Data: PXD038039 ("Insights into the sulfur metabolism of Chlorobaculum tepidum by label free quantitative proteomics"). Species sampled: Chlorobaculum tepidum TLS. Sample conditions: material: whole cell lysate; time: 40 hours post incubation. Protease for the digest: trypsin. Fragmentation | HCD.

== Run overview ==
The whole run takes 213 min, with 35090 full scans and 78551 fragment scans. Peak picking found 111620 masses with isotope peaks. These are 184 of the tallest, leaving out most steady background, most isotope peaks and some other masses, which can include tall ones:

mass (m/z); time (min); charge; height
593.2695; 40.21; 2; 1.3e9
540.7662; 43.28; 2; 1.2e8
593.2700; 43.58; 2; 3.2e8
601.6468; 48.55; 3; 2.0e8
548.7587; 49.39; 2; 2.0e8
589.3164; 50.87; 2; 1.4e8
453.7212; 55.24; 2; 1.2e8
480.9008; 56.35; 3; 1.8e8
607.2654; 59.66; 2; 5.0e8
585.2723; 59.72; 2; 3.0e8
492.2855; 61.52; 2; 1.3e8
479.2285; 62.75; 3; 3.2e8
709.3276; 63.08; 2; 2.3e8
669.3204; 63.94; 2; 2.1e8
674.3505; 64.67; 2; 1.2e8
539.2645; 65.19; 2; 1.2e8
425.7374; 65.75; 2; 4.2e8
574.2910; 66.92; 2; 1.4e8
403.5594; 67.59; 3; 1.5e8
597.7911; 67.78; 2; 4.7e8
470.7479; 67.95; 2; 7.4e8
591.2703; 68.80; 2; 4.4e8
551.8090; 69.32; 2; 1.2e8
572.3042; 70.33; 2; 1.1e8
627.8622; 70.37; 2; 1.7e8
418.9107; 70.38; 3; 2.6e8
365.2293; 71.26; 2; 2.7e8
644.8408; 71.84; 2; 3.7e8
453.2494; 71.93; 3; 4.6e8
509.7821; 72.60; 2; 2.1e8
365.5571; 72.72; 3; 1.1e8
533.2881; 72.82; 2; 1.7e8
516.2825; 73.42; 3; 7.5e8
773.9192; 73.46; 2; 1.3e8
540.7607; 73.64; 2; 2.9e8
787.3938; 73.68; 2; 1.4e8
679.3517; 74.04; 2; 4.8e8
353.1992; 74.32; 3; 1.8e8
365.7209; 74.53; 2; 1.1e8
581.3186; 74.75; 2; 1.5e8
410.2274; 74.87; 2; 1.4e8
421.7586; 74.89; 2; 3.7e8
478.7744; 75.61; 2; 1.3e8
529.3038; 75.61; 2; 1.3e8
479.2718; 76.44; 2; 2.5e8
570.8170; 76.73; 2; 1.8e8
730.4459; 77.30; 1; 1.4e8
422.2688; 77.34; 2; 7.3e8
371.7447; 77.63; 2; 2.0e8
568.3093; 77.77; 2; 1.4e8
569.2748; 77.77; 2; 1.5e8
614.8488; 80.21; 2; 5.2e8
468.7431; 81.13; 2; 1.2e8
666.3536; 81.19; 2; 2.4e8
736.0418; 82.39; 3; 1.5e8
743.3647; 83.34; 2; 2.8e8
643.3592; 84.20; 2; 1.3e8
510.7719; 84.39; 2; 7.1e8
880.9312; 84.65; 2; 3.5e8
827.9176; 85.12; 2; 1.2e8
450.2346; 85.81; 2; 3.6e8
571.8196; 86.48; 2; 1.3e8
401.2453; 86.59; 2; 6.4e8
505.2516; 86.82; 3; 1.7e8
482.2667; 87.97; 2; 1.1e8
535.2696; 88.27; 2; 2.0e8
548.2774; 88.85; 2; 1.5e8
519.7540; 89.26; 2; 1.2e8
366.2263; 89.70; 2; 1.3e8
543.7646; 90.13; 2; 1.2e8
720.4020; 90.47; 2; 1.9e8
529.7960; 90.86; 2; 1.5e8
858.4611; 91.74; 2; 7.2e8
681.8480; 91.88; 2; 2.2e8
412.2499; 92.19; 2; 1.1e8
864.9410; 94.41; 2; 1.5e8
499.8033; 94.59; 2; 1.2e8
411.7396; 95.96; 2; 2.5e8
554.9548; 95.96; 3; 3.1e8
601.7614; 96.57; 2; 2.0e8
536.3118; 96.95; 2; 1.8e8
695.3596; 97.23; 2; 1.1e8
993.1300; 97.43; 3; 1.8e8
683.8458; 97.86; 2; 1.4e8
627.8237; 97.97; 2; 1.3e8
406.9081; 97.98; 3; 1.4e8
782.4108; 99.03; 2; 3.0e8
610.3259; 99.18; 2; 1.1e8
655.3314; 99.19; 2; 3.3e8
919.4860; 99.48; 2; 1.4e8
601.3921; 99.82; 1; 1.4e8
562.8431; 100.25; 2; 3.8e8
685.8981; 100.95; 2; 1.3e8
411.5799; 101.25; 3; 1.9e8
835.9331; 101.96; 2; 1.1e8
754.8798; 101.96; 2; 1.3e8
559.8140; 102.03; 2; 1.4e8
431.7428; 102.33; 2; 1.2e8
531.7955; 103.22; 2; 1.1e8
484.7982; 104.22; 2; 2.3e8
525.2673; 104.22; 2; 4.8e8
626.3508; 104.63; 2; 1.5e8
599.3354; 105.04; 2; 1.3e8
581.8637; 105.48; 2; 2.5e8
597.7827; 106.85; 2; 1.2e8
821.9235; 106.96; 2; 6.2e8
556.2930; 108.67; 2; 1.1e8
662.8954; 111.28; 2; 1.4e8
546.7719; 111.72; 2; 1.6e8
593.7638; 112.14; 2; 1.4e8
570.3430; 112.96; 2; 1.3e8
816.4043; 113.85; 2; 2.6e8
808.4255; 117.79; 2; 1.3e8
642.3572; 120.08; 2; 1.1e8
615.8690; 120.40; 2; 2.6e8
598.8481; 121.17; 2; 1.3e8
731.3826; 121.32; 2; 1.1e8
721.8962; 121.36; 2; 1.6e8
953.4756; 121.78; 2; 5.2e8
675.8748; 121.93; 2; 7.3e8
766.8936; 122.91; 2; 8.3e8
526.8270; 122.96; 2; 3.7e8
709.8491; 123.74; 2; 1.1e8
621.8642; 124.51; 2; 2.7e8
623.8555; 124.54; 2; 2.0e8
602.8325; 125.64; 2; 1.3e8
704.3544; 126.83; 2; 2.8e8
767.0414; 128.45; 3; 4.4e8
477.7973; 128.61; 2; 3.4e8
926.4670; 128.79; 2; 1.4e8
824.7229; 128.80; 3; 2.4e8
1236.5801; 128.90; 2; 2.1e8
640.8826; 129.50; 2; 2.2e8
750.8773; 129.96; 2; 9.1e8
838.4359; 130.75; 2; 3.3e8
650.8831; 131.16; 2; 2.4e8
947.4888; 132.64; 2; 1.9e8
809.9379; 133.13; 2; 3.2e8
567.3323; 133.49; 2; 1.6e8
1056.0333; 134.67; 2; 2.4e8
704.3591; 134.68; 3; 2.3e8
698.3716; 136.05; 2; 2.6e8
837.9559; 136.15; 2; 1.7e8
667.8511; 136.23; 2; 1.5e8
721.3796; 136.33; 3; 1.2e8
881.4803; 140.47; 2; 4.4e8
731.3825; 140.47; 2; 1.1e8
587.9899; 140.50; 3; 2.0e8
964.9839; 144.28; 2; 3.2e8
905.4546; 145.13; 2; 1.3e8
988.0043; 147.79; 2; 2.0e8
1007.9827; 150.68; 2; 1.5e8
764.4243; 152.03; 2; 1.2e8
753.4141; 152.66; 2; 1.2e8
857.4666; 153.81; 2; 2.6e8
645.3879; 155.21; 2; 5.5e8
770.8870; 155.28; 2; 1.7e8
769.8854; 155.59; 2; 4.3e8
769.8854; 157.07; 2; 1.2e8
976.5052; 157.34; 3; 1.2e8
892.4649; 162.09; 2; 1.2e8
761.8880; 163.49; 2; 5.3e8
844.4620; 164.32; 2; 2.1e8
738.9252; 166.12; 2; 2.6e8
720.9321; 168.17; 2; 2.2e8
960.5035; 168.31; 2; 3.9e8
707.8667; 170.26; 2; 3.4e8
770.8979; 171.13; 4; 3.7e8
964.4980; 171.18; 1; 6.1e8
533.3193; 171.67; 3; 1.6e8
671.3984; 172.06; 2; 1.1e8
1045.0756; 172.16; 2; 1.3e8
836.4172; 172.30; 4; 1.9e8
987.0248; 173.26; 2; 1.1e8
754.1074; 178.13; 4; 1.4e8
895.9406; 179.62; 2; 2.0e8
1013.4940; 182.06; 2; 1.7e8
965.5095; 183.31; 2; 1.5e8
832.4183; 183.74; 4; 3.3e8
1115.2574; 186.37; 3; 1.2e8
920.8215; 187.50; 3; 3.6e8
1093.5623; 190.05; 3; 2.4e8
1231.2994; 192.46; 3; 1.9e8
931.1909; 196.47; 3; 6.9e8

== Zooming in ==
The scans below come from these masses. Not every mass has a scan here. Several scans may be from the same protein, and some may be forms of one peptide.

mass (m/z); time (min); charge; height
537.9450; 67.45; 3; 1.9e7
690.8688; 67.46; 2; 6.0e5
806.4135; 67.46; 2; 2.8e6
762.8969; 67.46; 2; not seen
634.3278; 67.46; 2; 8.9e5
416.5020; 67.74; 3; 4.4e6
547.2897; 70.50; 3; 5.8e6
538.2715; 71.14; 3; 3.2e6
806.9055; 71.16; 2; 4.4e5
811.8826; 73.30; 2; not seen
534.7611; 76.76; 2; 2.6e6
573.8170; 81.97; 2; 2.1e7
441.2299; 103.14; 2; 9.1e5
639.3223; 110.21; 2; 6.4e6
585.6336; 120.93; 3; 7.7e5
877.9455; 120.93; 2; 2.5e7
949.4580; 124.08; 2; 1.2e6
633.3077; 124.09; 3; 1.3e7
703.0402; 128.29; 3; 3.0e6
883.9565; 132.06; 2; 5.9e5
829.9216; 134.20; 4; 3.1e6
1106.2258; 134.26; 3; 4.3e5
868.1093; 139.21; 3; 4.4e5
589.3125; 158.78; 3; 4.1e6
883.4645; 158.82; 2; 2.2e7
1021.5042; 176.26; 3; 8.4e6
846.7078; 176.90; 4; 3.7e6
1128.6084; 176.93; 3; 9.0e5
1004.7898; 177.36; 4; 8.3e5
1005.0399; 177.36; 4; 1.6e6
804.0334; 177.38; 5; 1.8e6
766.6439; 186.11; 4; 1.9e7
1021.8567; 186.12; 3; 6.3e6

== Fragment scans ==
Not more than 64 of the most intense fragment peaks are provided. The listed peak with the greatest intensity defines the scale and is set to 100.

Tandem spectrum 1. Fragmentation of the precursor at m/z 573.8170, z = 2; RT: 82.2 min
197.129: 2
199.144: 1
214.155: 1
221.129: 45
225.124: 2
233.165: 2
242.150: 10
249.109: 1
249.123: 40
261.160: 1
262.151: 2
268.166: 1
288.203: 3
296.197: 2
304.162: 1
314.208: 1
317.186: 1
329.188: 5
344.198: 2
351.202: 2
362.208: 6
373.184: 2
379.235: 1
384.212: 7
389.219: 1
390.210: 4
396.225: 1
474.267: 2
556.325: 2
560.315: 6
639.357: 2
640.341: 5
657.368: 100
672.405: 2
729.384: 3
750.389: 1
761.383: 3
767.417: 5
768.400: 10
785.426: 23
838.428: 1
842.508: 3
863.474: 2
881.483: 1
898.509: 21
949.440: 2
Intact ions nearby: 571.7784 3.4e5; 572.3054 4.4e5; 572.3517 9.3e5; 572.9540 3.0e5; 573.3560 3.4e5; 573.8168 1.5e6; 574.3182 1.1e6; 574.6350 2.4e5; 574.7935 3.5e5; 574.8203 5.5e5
Annotation: 262.151 is y2; 390.210 is y3; 560.315 is y5; 657.368 is y6; 329.188 is y6²⁺; 785.426 is y7; 898.509 is y8; 249.123 is b2; 362.208 is b3; 373.184 is y3-NH3; 639.357 is y6-H2O; 640.341 is y6-NH3; 767.417 is y7-H2O; 768.400 is y7-NH3; 384.212 is y7-H2O²⁺; 881.483 is y8-NH3; 344.198 is b3-H2O; 221.129 is a2; 214.155 is internal IQ-CO; 233.165 is internal FI-CO; 242.150 is internal IQ; 261.160 is internal FI; 268.166 is internal PGI; 389.219 is internal FIQ; 396.225 is internal IQPG
Peptide: TFIQPGIQSR 0.99
Source protein: Amidophosphoribosyltransferase (purF, Q8KFL3)

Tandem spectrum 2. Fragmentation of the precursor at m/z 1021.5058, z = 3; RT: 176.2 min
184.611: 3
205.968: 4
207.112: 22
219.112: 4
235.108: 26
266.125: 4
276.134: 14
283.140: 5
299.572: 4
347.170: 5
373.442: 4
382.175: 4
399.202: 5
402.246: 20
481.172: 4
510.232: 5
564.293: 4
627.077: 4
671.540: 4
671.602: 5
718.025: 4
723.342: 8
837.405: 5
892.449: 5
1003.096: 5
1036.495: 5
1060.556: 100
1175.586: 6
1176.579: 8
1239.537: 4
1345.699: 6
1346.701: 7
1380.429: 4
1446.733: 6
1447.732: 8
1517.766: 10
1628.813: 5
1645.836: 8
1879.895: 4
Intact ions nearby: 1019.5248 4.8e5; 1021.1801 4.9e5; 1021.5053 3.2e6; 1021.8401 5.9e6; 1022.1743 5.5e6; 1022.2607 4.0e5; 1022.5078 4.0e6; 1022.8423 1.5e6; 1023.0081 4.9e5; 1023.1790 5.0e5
Annotation: 402.246 is y3; 1060.556 is y8; 1175.586 is y9; 1345.699 is y11; 1446.733 is y12; 1517.766 is y13; 1645.836 is y14; 235.108 is b2; 382.175 is b3; 510.232 is b4; 1628.813 is y14-NH3; 207.112 is a2; 219.112 is internal AF; 266.125 is internal HQ; 276.134 is internal FQ; 347.170 is internal AFQ; 1176.579 is y9 13C; 1346.701 is y11 13C; 1447.732 is y12 13C
Peptide: YAFQAGATVEEIHQATGIDPWFLDNIR 0.90
Source protein: Carbamoyl-phosphate synthase, medium subunit (carB1, Q8KBW0)

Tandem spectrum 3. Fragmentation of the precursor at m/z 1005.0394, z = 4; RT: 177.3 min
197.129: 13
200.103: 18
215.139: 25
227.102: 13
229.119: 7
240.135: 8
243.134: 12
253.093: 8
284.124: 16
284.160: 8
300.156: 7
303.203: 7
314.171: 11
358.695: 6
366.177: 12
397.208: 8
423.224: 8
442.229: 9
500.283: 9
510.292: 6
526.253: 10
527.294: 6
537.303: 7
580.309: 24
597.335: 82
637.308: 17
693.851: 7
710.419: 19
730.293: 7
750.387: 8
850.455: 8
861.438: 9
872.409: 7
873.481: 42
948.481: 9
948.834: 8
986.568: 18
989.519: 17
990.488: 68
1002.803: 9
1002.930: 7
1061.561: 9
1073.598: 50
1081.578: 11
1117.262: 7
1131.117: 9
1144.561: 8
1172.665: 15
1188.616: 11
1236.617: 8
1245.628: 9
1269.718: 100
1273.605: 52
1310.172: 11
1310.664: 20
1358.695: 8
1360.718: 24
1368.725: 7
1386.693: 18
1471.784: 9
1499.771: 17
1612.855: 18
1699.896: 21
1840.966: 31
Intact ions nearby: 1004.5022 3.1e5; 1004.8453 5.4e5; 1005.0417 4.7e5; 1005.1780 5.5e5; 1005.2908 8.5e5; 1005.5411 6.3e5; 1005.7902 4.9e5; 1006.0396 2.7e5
Annotation: 500.283 is y4; 597.335 is y5; 710.419 is y6; 873.481 is y7; 986.568 is y8; 1073.598 is y9; 537.303 is y9²⁺; 1172.665 is y10; 1269.718 is y11; 861.438 is b7; 990.488 is b8; 1144.561 is b10; 1273.605 is b11; 637.308 is b11²⁺; 1386.693 is b12; 693.851 is b12²⁺; 1499.771 is b13; 750.387 is b13²⁺; 1612.855 is b14; 1840.966 is b16; 989.519 is b17²⁺; 1081.578 is b19²⁺; 1131.117 is b20²⁺; 1188.616 is b21²⁺; 1310.172 is b23²⁺; 948.834 is b25³⁺; 580.309 is y5-NH3; 1358.695 is a12; 1471.784 is a13; 197.129 is internal PV; 215.139 is internal IE-CO; 227.102 is internal EP; 229.119 is internal DI; 243.134 is internal IE; 253.093 is internal DH; 284.124 is internal EPG; 284.160 is internal PVS; 300.156 is internal GEI; 366.177 is internal IDH; 397.208 is internal IEPG; 423.224 is internal PPVE; 510.292 is internal PGEIL; 1310.664 is b23²⁺ 13C
Peptide: AEYIRDIEPGEILLIDHLAVDNEKPVSLYLPPVER with an M+1 precursor 0.95
Source protein: Amidophosphoribosyltransferase (purF, Q8KFL3)

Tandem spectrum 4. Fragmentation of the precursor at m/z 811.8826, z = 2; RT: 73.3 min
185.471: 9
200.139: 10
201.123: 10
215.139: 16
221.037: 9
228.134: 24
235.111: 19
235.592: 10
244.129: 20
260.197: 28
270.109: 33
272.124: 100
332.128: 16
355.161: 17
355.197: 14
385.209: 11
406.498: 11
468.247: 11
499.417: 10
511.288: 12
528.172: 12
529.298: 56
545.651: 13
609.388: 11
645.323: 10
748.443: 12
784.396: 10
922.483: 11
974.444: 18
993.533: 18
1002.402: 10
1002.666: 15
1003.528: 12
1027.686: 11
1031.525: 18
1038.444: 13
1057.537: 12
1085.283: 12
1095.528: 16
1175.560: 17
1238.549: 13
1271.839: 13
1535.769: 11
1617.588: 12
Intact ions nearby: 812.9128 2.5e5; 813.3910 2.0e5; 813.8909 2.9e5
Annotation: nothing assigned
Peptide: unidentified

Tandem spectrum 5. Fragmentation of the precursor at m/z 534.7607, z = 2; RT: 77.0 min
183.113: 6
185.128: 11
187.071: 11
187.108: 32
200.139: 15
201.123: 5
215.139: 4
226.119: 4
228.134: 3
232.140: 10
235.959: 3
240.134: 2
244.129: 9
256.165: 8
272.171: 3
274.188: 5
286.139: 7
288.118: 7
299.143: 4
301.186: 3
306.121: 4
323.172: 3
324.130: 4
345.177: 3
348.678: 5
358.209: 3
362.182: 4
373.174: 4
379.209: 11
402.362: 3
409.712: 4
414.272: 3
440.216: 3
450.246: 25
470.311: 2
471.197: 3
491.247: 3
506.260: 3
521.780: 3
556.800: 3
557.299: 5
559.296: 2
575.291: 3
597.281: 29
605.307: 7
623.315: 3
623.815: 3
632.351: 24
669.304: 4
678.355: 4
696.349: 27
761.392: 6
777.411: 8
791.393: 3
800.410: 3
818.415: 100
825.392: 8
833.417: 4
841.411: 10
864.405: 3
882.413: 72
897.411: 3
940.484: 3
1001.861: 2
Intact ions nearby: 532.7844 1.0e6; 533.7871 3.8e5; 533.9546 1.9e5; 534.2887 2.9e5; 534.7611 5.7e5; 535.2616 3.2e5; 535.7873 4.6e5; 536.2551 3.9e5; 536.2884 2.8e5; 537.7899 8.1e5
Annotation: 232.140 is y2; 379.209 is y3; 450.246 is y4; 597.281 is y5; 299.143 is y5²⁺; 696.349 is y6; 348.678 is y6²⁺; 825.392 is y7; 882.413 is y8; 491.247 is y9²⁺; 187.108 is b2; 244.129 is b3; 373.174 is b4; 362.182 is y3-NH3; 632.351 is y6-CH4SO; 761.392 is y7-CH4SO; 818.415 is y8-CH4SO; 864.405 is y8-H2O; 226.119 is b3-H2O; 345.177 is a4; 187.071 is internal GE; 286.139 is internal VGE
Peptide: SVGEVM[+15.9949]AFGR 0.99
Source protein: Carbamoyl-phosphate synthase, medium subunit (carB1, Q8KBW0)

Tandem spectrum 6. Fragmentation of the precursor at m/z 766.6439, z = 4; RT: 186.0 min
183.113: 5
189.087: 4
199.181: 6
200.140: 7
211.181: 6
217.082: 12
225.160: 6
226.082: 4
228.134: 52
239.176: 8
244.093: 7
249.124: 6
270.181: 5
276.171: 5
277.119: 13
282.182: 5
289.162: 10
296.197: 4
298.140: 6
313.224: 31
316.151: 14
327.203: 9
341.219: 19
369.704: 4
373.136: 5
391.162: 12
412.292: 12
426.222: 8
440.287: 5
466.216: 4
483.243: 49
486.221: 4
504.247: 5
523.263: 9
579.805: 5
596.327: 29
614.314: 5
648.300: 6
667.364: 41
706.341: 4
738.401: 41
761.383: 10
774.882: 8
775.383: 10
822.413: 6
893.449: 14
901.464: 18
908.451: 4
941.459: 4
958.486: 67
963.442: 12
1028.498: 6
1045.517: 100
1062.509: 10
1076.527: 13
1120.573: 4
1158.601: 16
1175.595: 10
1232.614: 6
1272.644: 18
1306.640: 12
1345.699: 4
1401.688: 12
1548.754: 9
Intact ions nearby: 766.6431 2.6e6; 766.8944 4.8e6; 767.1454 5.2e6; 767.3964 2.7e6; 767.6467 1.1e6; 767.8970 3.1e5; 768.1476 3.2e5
Annotation: 289.162 is y2; 426.222 is y3; 483.243 is y4; 596.327 is y5; 667.364 is y6; 738.401 is y7; 369.704 is y7²⁺; 901.464 is y8; 958.486 is y9; 1045.517 is y10; 523.263 is y10²⁺; 1158.601 is y11; 579.805 is y11²⁺; 1272.644 is y12; 1401.688 is y13; 1548.754 is y14; 774.882 is y14²⁺; 908.451 is y24³⁺; 228.134 is b3; 341.219 is b4; 440.287 is b5; 466.216 is y4-NH3; 941.459 is y9-NH3; 1028.498 is y10-NH3; 822.413 is y15-H2O²⁺; 200.140 is a3; 313.224 is a4; 412.292 is a5; 189.087 is internal SE-CO; 217.082 is internal SE; 226.082 is internal EN-H2O; 244.093 is internal EN; 249.124 is internal FE-CO; 270.181 is internal GLV; 276.171 is internal FK; 277.119 is internal FE; 298.140 is internal VSE-H2O; 316.151 is internal VSE; 373.136 is internal DEQ; 391.162 is internal FEN; 486.221 is internal DEQI; 504.247 is internal IFEN; 775.383 is y14²⁺ 13C
Peptide: GLGLVSEVFKDEQIFENLSGYAAIGHNR 0.99
Source protein: Amidophosphoribosyltransferase (purF, Q8KFL3)

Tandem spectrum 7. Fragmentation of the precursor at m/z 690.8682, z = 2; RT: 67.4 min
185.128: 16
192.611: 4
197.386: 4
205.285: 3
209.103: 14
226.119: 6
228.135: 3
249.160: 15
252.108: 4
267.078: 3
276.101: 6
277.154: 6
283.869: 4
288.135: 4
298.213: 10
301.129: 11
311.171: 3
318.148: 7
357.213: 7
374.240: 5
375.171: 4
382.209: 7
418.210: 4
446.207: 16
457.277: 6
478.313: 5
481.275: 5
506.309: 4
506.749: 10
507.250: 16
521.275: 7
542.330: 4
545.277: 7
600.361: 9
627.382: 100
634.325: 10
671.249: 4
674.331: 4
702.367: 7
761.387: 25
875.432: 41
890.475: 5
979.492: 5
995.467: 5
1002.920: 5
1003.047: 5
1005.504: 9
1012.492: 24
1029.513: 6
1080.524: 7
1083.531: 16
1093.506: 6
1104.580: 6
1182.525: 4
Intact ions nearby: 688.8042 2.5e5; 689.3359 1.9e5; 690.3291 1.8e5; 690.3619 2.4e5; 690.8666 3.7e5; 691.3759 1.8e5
Annotation: 761.387 is y7; 875.432 is y8; 1012.492 is y9; 506.749 is y9²⁺; 1083.531 is y10; 634.325 is y12²⁺; 185.128 is b2; 298.213 is b3; 506.309 is b5; 995.467 is y9-NH3; 478.313 is a5
Peptide: LAIAHNGNLTNSR 0.99
Source protein: Amidophosphoribosyltransferase (purF, Q8KFL3)

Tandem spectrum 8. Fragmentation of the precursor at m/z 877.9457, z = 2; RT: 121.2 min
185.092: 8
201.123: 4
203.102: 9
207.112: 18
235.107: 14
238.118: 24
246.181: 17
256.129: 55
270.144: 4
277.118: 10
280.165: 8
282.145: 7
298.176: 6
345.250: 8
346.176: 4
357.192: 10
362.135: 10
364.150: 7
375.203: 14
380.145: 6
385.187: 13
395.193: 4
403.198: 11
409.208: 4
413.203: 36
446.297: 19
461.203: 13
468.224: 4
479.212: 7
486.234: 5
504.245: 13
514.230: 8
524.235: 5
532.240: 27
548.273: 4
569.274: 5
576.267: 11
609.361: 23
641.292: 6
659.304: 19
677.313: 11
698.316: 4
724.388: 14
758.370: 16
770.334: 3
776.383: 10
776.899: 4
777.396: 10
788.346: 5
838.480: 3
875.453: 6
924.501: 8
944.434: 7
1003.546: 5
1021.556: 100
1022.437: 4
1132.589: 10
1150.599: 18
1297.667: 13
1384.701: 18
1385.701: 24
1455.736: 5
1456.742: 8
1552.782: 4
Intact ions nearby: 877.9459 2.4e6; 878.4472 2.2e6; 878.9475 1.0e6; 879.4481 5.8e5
Annotation: 246.181 is y2; 345.250 is y3; 446.297 is y4; 609.361 is y5; 724.388 is y6; 924.501 is y8; 1021.556 is y9; 1150.599 is y10; 1297.667 is y11; 1384.701 is y12; 1455.736 is y13; 1552.782 is y14; 776.899 is y14²⁺; 203.102 is b2; 1003.546 is y9-H2O; 1132.589 is y10-H2O; 185.092 is b2-H2O; 282.145 is b3-H2O; 238.118 is internal PAS-H2O; 256.129 is internal PAS; 270.144 is internal TPA; 280.165 is internal PSI-H2O; 298.176 is internal PSI; 362.135 is internal DYT-H2O; 364.150 is internal SFE; 380.145 is internal DYT; 403.198 is internal PASF; 413.203 is internal PSID; 461.203 is internal SFEP; 479.212 is internal SIDY; 532.240 is internal PASFE; 576.267 is internal PSIDY; 677.313 is internal PSIDYT; 1385.701 is y12 13C
Peptide: TTPASFEPSIDYTVVK 0.99
Source protein: Carbamoyl-phosphate synthase, medium subunit (carB1, Q8KBW0)

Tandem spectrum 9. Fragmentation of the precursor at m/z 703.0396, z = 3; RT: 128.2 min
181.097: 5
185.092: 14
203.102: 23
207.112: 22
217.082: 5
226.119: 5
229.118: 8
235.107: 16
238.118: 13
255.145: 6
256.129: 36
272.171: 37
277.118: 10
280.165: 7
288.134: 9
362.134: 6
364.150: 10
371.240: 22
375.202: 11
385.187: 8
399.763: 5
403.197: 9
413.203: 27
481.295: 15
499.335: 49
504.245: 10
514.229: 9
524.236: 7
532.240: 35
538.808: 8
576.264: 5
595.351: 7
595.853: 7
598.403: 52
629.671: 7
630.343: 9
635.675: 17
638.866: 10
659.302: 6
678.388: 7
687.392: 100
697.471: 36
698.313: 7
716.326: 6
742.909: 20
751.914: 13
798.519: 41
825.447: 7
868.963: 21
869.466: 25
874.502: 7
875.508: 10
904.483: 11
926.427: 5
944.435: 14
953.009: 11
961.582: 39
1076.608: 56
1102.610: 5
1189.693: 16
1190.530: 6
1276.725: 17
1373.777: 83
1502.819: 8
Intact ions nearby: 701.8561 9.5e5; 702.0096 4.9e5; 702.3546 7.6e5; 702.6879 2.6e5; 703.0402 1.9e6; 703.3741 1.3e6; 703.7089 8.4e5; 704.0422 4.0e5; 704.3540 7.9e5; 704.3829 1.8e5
Relative to scan 8, the neutral mass is about 352.22 Da heavier. Shared peaks include scan 8's b2. Moved by the same mass: that scan's y2 to 598.403 (y5 here), y3 to 697.471 (y6 here), y4 to 798.519 (y7 here), y5 to 961.582 (y8 here), y6 to 1076.608 (y9 here).
Annotation: 272.171 is y2; 371.240 is y3; 499.335 is y4; 598.403 is y5; 697.471 is y6; 798.519 is y7; 399.763 is y7²⁺; 961.582 is y8; 481.295 is y8²⁺; 1076.608 is y9; 538.808 is y9²⁺; 1189.693 is y10; 595.351 is y10²⁺; 1276.725 is y11; 638.866 is y11²⁺; 1373.777 is y12; 687.392 is y12²⁺; 1502.819 is y13; 751.914 is y13²⁺; 825.447 is y14²⁺; 868.963 is y15²⁺; 904.483 is y16²⁺; 953.009 is y17²⁺; 635.675 is y17³⁺; 203.102 is b2; 255.145 is y2-NH3; 678.388 is y12-H2O²⁺; 742.909 is y13-H2O²⁺; 185.092 is b2-H2O; 716.326 is b7-H2O; 207.112 is internal SF-CO; 229.118 is internal ID; 235.107 is internal SF; 238.118 is internal PAS-H2O; 256.129 is internal PAS; 277.118 is internal FE; 364.150 is internal SFE; 403.197 is internal PASF; 413.203 is internal PSID; 532.240 is internal PASFE; 576.264 is internal PSIDY; 595.853 is y10²⁺ 13C; 869.466 is y15²⁺ 13C
Peptide: TTPASFEPSIDYTVVKVPR 0.99
Source protein: Carbamoyl-phosphate synthase, medium subunit (carB1, Q8KBW0)

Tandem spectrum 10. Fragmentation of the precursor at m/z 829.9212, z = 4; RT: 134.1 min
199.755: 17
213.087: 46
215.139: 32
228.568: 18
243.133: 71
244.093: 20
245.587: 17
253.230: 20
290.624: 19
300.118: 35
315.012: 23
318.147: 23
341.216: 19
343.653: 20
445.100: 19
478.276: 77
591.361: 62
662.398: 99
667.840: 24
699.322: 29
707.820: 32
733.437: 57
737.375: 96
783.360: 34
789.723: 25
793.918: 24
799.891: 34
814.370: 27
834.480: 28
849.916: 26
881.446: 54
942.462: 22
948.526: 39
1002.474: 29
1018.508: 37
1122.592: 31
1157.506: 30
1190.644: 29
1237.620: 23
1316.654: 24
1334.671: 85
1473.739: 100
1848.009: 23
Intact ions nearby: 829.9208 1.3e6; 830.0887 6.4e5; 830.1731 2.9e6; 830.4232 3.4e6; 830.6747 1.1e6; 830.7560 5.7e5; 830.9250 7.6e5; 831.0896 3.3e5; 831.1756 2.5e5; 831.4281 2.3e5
Annotation: 478.276 is y4; 591.361 is y5; 662.398 is y6; 733.437 is y7; 834.480 is y8; 948.526 is y9; 1122.592 is y11; 1237.620 is y12; 1334.671 is y13; 667.840 is y13²⁺; 1157.506 is b10; 707.820 is b12²⁺; 799.891 is b14²⁺; 942.462 is b17²⁺; 1316.654 is y13-H2O; 300.118 is b3-H2O; 213.087 is internal DP; 215.139 is internal TI; 243.133 is internal IE
Peptide: ESTIERDPNDKELAVVSVPDSSNTAALGFVR 0.90
Source protein: Amidophosphoribosyltransferase (purF, Q8KFL3)

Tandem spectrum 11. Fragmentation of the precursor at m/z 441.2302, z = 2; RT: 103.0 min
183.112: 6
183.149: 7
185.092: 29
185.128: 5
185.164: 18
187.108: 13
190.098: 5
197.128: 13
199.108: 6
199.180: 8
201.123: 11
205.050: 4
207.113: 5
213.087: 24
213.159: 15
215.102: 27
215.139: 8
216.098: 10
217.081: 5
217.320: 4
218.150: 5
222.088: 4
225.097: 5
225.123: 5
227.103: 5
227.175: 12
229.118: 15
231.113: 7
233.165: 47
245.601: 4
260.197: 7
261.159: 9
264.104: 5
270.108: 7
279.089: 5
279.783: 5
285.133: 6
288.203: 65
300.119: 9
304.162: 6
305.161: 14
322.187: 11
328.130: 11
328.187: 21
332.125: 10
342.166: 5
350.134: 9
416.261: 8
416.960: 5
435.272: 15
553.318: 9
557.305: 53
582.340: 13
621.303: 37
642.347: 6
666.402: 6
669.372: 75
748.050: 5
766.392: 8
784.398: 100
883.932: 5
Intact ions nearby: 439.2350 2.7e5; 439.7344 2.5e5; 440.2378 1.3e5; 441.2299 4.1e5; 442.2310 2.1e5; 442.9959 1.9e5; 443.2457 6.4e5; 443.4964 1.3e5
Annotation: 322.187 is y2; 435.272 is y3; 582.340 is y4; 669.372 is y5; 784.398 is y6; 213.087 is b2; 300.119 is b3; 305.161 is y2-NH3; 766.392 is y6-H2O; 185.092 is a2; 332.125 is internal DSF-H2O; 350.134 is internal DSF
Peptide: PDSFIFR 0.99
Source protein: Amidophosphoribosyltransferase (purF, Q8KFL3)

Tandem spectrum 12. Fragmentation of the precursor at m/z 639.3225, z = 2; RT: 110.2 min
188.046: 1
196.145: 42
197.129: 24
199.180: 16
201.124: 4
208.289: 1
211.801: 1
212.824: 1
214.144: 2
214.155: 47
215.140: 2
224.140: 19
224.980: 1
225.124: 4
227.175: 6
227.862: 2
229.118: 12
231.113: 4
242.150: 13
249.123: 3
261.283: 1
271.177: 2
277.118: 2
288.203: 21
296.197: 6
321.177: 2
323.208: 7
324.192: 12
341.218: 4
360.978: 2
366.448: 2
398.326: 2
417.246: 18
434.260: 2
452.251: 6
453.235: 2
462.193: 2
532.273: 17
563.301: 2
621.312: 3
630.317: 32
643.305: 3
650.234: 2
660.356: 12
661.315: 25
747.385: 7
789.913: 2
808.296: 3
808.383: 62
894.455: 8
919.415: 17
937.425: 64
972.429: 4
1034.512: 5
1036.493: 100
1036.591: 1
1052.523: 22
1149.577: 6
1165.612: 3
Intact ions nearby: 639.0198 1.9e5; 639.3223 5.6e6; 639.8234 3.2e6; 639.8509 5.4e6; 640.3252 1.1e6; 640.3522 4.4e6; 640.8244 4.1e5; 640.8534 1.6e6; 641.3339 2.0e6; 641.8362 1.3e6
Annotation: 288.203 is y2; 417.246 is y3; 532.273 is y4; 661.315 is y5; 808.383 is y6; 937.425 is y7; 1036.493 is y8; 1149.577 is y9; 242.150 is b2; 341.218 is b3; 271.177 is y2-NH3; 643.305 is y5-H2O; 919.415 is y7-H2O; 224.140 is b2-H2O; 225.124 is b2-NH3; 323.208 is b3-H2O; 324.192 is b3-NH3; 452.251 is b4-H2O; 453.235 is b4-NH3; 972.429 is b8-H2O; 214.155 is a2; 630.317 is prec-H2O²⁺; 201.124 is internal VE-CO; 229.118 is internal VE; 249.123 is internal EF-CO; 277.118 is internal EF
Peptide: QIVEFEDELR 0.99
Source protein: Carbamoyl-phosphate synthase, medium subunit (carB1, Q8KBW0)
Looks chimeric with: ILGTFSPELSSK (2+, m/z 639.85): 227.175 is b2; 321.177 is y3; 434.260 is y4; 563.301 is y5; 660.356 is y6; 747.385 is y7; 894.455 is y8; 1052.523 is y10; 1165.612 is y11

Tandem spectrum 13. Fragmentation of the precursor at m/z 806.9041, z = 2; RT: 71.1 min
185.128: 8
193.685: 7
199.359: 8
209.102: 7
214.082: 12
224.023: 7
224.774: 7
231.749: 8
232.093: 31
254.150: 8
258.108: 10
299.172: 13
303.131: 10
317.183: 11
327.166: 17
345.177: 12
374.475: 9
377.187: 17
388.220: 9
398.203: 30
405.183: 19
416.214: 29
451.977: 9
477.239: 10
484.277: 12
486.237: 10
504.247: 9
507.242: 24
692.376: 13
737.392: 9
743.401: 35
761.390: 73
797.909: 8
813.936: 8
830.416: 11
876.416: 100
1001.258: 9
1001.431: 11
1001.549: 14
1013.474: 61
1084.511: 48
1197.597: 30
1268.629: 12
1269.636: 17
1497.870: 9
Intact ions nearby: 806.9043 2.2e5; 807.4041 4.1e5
Annotation: 477.239 is y4; 761.390 is y7; 876.416 is y8; 1013.474 is y9; 507.242 is y9²⁺; 1084.511 is y10; 1197.597 is y11; 1268.629 is y12; 232.093 is b3; 345.177 is b4; 416.214 is b5; 737.392 is b8; 214.082 is b3-H2O; 327.166 is b4-H2O; 398.203 is b5-H2O; 317.183 is a4; 388.220 is a5; 185.128 is internal LA; 209.102 is internal AH; 303.131 is internal TNS; 1269.636 is y12 13C
Peptide: SGSLAIAHN[+0.9840]GNLTNSR 0.99
Source protein: Amidophosphoribosyltransferase (purF, Q8KFL3)

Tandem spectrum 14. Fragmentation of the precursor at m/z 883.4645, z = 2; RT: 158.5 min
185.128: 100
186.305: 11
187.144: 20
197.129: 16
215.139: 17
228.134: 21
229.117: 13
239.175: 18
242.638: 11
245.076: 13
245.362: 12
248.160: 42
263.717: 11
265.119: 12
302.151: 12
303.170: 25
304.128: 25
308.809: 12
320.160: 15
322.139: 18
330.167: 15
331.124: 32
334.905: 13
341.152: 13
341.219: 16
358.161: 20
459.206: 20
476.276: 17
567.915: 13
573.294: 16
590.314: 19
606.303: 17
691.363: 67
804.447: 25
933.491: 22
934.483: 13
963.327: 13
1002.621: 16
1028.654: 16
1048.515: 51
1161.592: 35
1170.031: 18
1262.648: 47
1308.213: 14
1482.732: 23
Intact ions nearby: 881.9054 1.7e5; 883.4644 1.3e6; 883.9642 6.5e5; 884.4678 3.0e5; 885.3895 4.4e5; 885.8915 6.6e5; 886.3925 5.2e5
Annotation: 248.160 is y2; 476.276 is y4; 590.314 is y5; 691.363 is y6; 804.447 is y7; 933.491 is y8; 1048.515 is y9; 1161.592 is y10; 1262.648 is y11; 1482.732 is y13; 185.128 is b2; 341.219 is b4; 187.144 is internal TL-CO; 197.129 is internal TL-H2O; 215.139 is internal TL; 228.134 is internal AVG; 229.117 is internal LD; 245.076 is internal DE; 265.119 is internal YT; 304.128 is internal GYT-H2O; 320.160 is internal VGY; 322.139 is internal GYT; 330.167 is internal TLD; 331.124 is internal TND; 358.161 is internal LDE; 459.206 is internal TLDE
Peptide: LAVGYTLDEITNDITK 0.99
Source protein: Carbamoyl-phosphate synthase, medium subunit (carB1, Q8KBW0)

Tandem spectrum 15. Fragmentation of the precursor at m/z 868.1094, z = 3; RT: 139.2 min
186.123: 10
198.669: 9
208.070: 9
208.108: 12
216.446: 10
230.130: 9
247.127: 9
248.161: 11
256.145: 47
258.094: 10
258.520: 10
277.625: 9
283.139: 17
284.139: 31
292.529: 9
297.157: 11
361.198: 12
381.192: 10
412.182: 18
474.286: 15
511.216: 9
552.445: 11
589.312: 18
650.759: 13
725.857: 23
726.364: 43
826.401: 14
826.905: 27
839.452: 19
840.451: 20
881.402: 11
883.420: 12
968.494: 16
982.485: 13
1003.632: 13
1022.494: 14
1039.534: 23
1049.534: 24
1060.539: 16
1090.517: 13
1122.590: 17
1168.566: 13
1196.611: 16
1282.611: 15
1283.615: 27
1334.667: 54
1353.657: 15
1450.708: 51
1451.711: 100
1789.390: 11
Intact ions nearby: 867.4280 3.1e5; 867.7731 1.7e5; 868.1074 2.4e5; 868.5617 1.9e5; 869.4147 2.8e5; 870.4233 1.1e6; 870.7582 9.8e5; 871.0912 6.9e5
Annotation: 1122.590 is y11; 1334.667 is y13; 883.420 is b8; 982.485 is b9; 1168.566 is b11
Peptide: DPNDKELAVVSVPDSSNTAALGFVR with an M+1 precursor 0.60
Source protein: Amidophosphoribosyltransferase (purF, Q8KFL3), if the peptide is right

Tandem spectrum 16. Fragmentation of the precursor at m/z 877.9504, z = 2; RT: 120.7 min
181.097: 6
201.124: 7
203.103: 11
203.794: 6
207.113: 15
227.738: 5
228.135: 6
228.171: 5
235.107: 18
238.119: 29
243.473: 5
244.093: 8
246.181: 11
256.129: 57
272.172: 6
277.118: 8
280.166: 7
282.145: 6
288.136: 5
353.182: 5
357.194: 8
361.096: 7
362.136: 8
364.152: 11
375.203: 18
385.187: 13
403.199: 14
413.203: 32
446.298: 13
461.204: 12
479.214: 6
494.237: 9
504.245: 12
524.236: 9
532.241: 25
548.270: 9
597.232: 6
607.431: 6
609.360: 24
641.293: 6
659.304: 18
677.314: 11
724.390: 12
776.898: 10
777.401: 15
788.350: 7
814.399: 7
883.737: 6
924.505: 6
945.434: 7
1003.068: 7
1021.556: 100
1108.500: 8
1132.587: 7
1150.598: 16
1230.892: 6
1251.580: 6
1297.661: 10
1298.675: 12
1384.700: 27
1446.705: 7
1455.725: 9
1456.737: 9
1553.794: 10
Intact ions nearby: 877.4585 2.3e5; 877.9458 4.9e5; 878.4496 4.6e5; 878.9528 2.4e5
The same precursor as scan 8. The peaks in common include that scan's y6, y8, y9, y10, y11, y12, y13 and y14²⁺.
Annotation: 246.181 is y2; 446.298 is y4; 609.360 is y5; 724.390 is y6; 924.505 is y8; 1021.556 is y9; 1150.598 is y10; 1297.661 is y11; 1384.700 is y12; 1455.725 is y13; 776.898 is y14²⁺; 203.103 is b2; 228.171 is y2-H2O; 1132.587 is y10-H2O; 282.145 is b3-H2O; 353.182 is b4-H2O; 238.119 is internal PAS-H2O; 256.129 is internal PAS; 364.152 is internal SFE; 403.199 is internal PASF; 413.203 is internal PSID; 461.204 is internal SFEP; 479.214 is internal SIDY; 532.241 is internal PASFE; 677.314 is internal PSIDYT; 777.401 is y14²⁺ 13C; 1298.675 is y11 13C; 1456.737 is y13 13C
Peptide: TTPASFEPSIDYTVVK 0.99
Source protein: Carbamoyl-phosphate synthase, medium subunit (carB1, Q8KBW0)

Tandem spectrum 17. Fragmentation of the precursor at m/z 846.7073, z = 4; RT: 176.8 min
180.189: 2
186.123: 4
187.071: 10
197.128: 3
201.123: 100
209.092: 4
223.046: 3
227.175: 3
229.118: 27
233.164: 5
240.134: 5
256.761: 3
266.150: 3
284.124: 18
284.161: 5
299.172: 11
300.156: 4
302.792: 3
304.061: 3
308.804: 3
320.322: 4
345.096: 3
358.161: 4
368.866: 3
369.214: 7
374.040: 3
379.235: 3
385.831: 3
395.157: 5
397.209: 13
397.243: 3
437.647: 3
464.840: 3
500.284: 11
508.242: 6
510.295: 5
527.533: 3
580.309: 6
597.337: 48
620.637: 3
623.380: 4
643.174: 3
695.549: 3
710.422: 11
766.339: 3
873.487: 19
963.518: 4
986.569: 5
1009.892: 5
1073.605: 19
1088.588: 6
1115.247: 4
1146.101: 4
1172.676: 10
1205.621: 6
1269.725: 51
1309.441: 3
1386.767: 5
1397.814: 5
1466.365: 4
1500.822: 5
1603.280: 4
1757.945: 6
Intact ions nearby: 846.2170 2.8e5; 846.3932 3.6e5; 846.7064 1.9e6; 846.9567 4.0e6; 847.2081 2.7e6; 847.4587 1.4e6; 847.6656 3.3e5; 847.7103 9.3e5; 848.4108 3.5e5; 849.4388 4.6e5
Annotation: 500.284 is y4; 597.337 is y5; 299.172 is y5²⁺; 710.422 is y6; 873.487 is y7; 986.569 is y8; 1073.605 is y9; 1172.676 is y10; 1269.725 is y11; 1397.814 is y12; 963.518 is y17²⁺; 1088.588 is y19²⁺; 1146.101 is y20²⁺; 229.118 is b2; 358.161 is b3; 580.309 is y5-NH3; 201.123 is a2; 187.071 is internal GE; 197.128 is internal PV; 227.175 is internal IL; 266.150 is internal PVS-H2O; 284.124 is internal EPG; 284.161 is internal PVS; 300.156 is internal GEI; 397.209 is internal IEPG; 397.243 is internal PVSL; 510.295 is internal PGEIL; 623.380 is internal PGEILL
Peptide: DIEPGEILLIDHLAVDNEKPVSLYLPPVER 0.90
Source protein: Amidophosphoribosyltransferase (purF, Q8KFL3)

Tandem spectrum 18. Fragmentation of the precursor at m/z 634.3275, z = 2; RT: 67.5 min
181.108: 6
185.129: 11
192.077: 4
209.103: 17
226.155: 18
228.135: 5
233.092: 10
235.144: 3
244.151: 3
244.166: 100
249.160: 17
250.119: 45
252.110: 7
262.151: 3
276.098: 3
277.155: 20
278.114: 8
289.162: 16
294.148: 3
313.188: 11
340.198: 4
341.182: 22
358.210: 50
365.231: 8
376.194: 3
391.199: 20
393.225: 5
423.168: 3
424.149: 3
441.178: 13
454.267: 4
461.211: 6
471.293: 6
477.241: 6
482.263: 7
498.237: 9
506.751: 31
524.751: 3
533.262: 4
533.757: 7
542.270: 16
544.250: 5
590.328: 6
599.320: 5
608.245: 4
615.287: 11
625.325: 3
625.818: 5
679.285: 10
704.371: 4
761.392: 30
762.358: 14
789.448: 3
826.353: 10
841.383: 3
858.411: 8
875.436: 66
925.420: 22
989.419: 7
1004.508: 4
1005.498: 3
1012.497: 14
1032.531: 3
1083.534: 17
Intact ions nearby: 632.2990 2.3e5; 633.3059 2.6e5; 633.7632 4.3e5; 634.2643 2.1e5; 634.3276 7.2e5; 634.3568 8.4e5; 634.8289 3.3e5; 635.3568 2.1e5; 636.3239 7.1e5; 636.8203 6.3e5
Against scan 7, this peptide measures about 113.08 Da lighter. The two peak together, so the shorter may have broken off the longer in the ion source. The peaks in common include that scan's y7, y8, y9, y9²⁺ and y10. Shifted by that mass: scan 7's b3 to 185.129 (b2 here), b5 to 393.225 (b4 here).
Annotation: 262.151 is y2; 376.194 is y3; 477.241 is y4; 590.328 is y5; 704.371 is y6; 761.392 is y7; 875.436 is y8; 1012.497 is y9; 506.751 is y9²⁺; 1083.534 is y10; 542.270 is y10²⁺; 185.129 is b2; 393.225 is b4; 858.411 is y8-NH3; 498.237 is y9-NH3²⁺; 533.262 is y10-H2O²⁺; 533.757 is y10-NH3²⁺; 365.231 is a4; 625.325 is prec-H2O²⁺; 625.818 is prec-NH3²⁺
Peptide: AIAHNGNLTNSR 0.99
Source protein: Amidophosphoribosyltransferase (purF, Q8KFL3)

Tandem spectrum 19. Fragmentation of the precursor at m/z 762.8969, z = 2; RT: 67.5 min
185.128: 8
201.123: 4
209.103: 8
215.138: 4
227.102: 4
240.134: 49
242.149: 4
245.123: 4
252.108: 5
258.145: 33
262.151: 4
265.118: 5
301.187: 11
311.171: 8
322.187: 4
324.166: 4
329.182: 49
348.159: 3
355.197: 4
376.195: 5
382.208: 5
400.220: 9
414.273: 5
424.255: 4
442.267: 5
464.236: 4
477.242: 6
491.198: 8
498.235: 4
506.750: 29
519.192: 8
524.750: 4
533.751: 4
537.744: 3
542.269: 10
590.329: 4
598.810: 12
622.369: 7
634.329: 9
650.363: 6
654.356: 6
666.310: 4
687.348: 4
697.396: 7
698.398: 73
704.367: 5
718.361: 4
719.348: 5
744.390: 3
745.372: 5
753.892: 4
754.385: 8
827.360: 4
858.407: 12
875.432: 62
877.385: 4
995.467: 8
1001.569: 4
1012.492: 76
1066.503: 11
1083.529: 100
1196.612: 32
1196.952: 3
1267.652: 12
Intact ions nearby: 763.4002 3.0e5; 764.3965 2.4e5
Relative to scan 7, this peptide measures about 144.06 Da heavier. The peaks in common include that scan's y8, y9, y9²⁺, y10 and y12²⁺. Shifted by that mass: that scan's b2 to 329.182 (b4 here), b3 to 442.267 (b5 here), b5 to 650.363 (b7 here).
Annotation: 262.151 is y2; 376.195 is y3; 477.242 is y4; 590.329 is y5; 704.367 is y6; 875.432 is y8; 1012.492 is y9; 506.750 is y9²⁺; 1083.529 is y10; 542.269 is y10²⁺; 1196.612 is y11; 598.810 is y11²⁺; 1267.652 is y12; 634.329 is y12²⁺; 258.145 is b3; 329.182 is b4; 442.267 is b5; 650.363 is b7; 245.123 is y2-NH3; 687.348 is y6-NH3; 858.407 is y8-NH3; 995.467 is y9-NH3; 498.235 is y9-NH3²⁺; 1066.503 is y10-NH3; 533.751 is y10-NH3²⁺; 240.134 is b3-H2O; 311.171 is b4-H2O; 424.255 is b5-H2O; 301.187 is a4; 414.273 is a5; 622.369 is a7; 753.892 is prec-H2O²⁺; 754.385 is prec-NH3²⁺; 185.128 is internal LA; 201.123 is internal SL; 209.103 is internal AH; 215.138 is internal LT; 252.108 is internal HN; 322.187 is internal IAH
Peptide: GSLAIAHNGNLTNSR 0.99
Source protein: Amidophosphoribosyltransferase (purF, Q8KFL3)

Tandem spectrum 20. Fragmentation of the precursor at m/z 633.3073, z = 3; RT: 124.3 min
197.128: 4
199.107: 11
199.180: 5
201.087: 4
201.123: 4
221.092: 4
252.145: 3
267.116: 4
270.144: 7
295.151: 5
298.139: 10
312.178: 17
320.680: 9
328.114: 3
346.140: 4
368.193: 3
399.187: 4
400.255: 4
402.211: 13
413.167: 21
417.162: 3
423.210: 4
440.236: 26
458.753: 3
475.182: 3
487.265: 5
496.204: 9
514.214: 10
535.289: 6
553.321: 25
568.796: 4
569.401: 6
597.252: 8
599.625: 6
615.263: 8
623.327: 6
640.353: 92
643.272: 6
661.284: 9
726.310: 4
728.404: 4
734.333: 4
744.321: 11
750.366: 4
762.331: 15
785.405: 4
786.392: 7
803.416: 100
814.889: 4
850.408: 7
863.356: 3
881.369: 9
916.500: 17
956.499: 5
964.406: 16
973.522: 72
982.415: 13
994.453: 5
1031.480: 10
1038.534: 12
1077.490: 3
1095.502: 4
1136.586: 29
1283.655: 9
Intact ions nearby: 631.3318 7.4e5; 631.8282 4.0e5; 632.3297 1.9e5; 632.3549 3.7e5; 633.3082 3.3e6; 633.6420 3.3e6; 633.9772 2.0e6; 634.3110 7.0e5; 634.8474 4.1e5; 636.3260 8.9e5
Annotation: 312.178 is y2; 440.236 is y3; 553.321 is y4; 640.353 is y5; 320.680 is y5²⁺; 803.416 is y6; 402.211 is y6²⁺; 916.500 is y7; 458.753 is y7²⁺; 973.522 is y8; 487.265 is y8²⁺; 1136.586 is y9; 568.796 is y9²⁺; 1283.655 is y10; 750.366 is y12²⁺; 814.889 is y13²⁺; 850.408 is y14²⁺; 599.625 is y15³⁺; 199.107 is b2; 270.144 is b3; 399.187 is b4; 514.214 is b5; 615.263 is b6; 762.331 is b7; 982.415 is b9; 1095.502 is b10; 295.151 is y2-NH3; 423.210 is y3-NH3; 623.327 is y5-NH3; 785.405 is y6-H2O; 786.392 is y6-NH3; 956.499 is y8-NH3; 496.204 is b5-H2O; 597.252 is b6-H2O; 744.321 is b7-H2O; 964.406 is b9-H2O; 1077.490 is b10-H2O; 734.333 is a7; 201.087 is internal AE; 201.123 is internal SL; 221.092 is internal YG; 298.139 is internal PAE; 413.167 is internal PAED; 417.162 is internal AEDT; 661.284 is internal PAEDTF
Peptide: TPAEDTFYGLYSLQHR 0.98
Source protein: Amidophosphoribosyltransferase (purF, Q8KFL3)

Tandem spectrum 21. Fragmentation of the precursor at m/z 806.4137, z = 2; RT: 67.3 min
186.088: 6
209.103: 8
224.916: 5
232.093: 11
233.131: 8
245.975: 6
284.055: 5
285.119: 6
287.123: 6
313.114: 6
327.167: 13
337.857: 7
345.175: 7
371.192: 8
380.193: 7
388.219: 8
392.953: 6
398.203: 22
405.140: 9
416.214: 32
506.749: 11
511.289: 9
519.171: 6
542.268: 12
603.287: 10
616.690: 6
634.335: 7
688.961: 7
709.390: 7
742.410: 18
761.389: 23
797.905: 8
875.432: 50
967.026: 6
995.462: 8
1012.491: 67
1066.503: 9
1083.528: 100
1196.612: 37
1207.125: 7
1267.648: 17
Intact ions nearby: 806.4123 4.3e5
Relative to scan 13, this peptide measures about 0.98 Da lighter. The peaks in common include that scan's b3, b4, b5 and y7. Shifted by that mass, divided by the ion's charge: that scan's y8 to 875.432, y9 to 1012.491, y9²⁺ to 506.749, y10 to 1083.528, y11 to 1196.612.
Annotation: 761.389 is y7; 875.432 is y8; 1012.491 is y9; 506.749 is y9²⁺; 1083.528 is y10; 542.268 is y10²⁺; 1196.612 is y11; 1267.648 is y12; 232.093 is b3; 345.175 is b4; 416.214 is b5; 995.462 is y9-NH3; 1066.503 is y10-NH3; 327.167 is b4-H2O; 398.203 is b5-H2O; 511.289 is b6-H2O; 388.219 is a5; 797.905 is prec-NH3²⁺; 209.103 is internal AH
Peptide: SGSLAIAHNGNLTNSR 0.90
Source protein: Amidophosphoribosyltransferase (purF, Q8KFL3)

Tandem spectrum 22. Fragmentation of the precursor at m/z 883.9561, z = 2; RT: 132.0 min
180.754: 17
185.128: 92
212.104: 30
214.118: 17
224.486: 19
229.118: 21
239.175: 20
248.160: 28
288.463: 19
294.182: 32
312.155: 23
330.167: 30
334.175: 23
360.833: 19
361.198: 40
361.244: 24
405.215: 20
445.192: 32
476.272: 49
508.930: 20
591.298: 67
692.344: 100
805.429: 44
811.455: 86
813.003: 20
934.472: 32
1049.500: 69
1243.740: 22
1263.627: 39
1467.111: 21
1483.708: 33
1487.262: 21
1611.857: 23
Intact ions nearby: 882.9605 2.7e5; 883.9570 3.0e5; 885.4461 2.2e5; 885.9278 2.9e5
Against scan 14, the neutral mass is about 0.98 Da heavier. Recurring here: scan 14's b2, y2 and y4. Moved by the same mass: that scan's y5 to 591.298, y6 to 692.344, y7 to 805.429, y8 to 934.472, y9 to 1049.500.
Annotation: 248.160 is y2; 361.244 is y3; 476.272 is y4; 591.298 is y5; 692.344 is y6; 805.429 is y7; 934.472 is y8; 1049.500 is y9; 1263.627 is y11; 1483.708 is y13; 185.128 is b2; 229.118 is internal LD; 312.155 is internal TLD-H2O; 330.167 is internal TLD; 445.192 is internal ITN[+0.9840]D
Peptide: LAVGYTLDEITN[+0.9840]DITK 0.99
Source protein: Carbamoyl-phosphate synthase, medium subunit (carB1, Q8KBW0)

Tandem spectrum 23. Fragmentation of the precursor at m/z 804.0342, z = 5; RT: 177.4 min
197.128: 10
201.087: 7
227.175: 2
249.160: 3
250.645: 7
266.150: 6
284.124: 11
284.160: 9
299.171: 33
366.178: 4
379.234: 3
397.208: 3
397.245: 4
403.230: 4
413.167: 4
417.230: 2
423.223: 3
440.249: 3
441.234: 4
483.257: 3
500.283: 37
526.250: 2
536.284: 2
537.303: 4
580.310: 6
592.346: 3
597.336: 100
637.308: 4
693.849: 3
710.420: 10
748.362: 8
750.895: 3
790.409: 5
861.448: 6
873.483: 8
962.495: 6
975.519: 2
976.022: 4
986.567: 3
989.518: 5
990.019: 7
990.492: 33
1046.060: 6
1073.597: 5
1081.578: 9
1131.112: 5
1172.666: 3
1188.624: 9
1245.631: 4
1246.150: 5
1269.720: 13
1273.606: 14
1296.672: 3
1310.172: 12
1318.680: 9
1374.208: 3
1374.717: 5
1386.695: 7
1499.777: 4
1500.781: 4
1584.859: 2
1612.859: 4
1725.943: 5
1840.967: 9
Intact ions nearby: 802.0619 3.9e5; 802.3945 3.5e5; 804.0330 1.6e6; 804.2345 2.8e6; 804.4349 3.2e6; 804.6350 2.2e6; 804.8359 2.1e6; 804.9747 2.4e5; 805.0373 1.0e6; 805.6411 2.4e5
Relative to scan 17, the neutral mass is about 632.33 Da heavier. Recurring here: that scan's y5, y5²⁺, y6, y7, y8, y9, y10 and y11. Moved by the same mass: that scan's b2 to 861.448 (b7 here), b3 to 990.492 (b8 here).
Annotation: 403.230 is y3; 500.283 is y4; 250.645 is y4²⁺; 597.336 is y5; 299.171 is y5²⁺; 710.420 is y6; 873.483 is y7; 986.567 is y8; 1073.597 is y9; 537.303 is y9²⁺; 1172.666 is y10; 1269.720 is y11; 201.087 is b2; 748.362 is b6; 861.448 is b7; 990.492 is b8; 1273.606 is b11; 637.308 is b11²⁺; 1386.695 is b12; 693.849 is b12²⁺; 1499.777 is b13; 1612.859 is b14; 1725.943 is b15; 1840.967 is b16; 989.518 is b17²⁺; 1046.060 is b18²⁺; 1081.578 is b19²⁺; 1131.112 is b20²⁺; 1188.624 is b21²⁺; 1310.172 is b23²⁺; 1374.208 is b24²⁺; 483.257 is y4-NH3; 580.310 is y5-NH3; 962.495 is a8; 1584.859 is a14; 197.128 is internal PV; 227.175 is internal IL; 266.150 is internal PVS-H2O; 284.124 is internal EPG; 284.160 is internal PVS; 366.178 is internal IDH; 397.208 is internal IEPG; 397.245 is internal PVSL; 413.167 is internal EPGE; 423.223 is internal PPVE; 990.019 is b17²⁺ 13C; 1374.717 is b24²⁺ 13C; 1500.781 is b13 13C
Peptide: AEYIRDIEPGEILLIDHLAVDNEKPVSLYLPPVER 0.99
Source protein: Amidophosphoribosyltransferase (purF, Q8KFL3)

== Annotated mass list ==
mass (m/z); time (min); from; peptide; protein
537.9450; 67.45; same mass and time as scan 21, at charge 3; SGSLAIAHNGNLTNSR; purF
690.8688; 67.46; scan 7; LAIAHNGNLTNSR; purF
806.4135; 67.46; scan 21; SGSLAIAHNGNLTNSR; purF
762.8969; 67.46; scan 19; GSLAIAHNGNLTNSR; purF
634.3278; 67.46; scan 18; AIAHNGNLTNSR; purF
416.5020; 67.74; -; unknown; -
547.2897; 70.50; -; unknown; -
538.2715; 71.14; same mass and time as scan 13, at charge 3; SGSLAIAHN[+0.9840]GNLTNSR; purF
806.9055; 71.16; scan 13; SGSLAIAHN[+0.9840]GNLTNSR; purF
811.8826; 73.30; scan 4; unknown; -
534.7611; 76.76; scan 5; SVGEVM[+15.9949]AFGR; carB1
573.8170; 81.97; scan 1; TFIQPGIQSR; purF
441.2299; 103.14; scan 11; PDSFIFR; purF
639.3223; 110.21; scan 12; QIVEFEDELR; carB1
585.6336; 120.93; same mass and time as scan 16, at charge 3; TTPASFEPSIDYTVVK; carB1
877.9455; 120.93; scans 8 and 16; TTPASFEPSIDYTVVK; carB1
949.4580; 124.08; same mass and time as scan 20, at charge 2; TPAEDTFYGLYSLQHR; purF
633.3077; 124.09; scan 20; TPAEDTFYGLYSLQHR; purF
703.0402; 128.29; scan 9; TTPASFEPSIDYTVVKVPR; carB1
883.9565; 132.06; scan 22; LAVGYTLDEITN[+0.9840]DITK; carB1
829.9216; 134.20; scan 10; ESTIERDPNDKELAVVSVPDSSNTAALGFVR; purF
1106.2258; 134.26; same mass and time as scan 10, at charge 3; ESTIERDPNDKELAVVSVPDSSNTAALGFVR; purF
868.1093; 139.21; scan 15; DPNDKELAVVSVPDSSNTAALGFVR with an M+1 precursor (uncertain); purF, if the peptide is right
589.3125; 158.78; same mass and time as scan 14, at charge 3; LAVGYTLDEITNDITK; carB1
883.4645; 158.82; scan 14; LAVGYTLDEITNDITK; carB1
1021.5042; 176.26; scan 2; YAFQAGATVEEIHQATGIDPWFLDNIR; carB1
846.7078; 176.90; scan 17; DIEPGEILLIDHLAVDNEKPVSLYLPPVER; purF
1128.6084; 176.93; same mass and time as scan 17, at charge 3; DIEPGEILLIDHLAVDNEKPVSLYLPPVER; purF
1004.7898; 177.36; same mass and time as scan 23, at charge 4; AEYIRDIEPGEILLIDHLAVDNEKPVSLYLPPVER; purF
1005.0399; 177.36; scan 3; AEYIRDIEPGEILLIDHLAVDNEKPVSLYLPPVER with an M+1 precursor; purF
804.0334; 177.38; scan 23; AEYIRDIEPGEILLIDHLAVDNEKPVSLYLPPVER; purF
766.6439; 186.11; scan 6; GLGLVSEVFKDEQIFENLSGYAAIGHNR; purF
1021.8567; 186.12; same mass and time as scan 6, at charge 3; GLGLVSEVFKDEQIFENLSGYAAIGHNR; purF

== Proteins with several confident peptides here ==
- Scans 1, 3, 6, 7, 10, 11, 13, 17, 18, 19, 20, 21 and 23: 11 peptides of Amidophosphoribosyltransferase (purF, Q8KFL3). These scans cover residues 12-27, 53-80, 102-117, 217-251, 265-271, 288-318 and 342-351 of its 497 residues. Scan 15 may belong here too.
- Scans 2, 5, 8, 9, 12, 14, 16 and 22: 6 peptides of Carbamoyl-phosphate synthase, medium subunit (carB1, Q8KBW0). These scans cover residues 326-360, 379-388 and 450-486 of its 494 residues.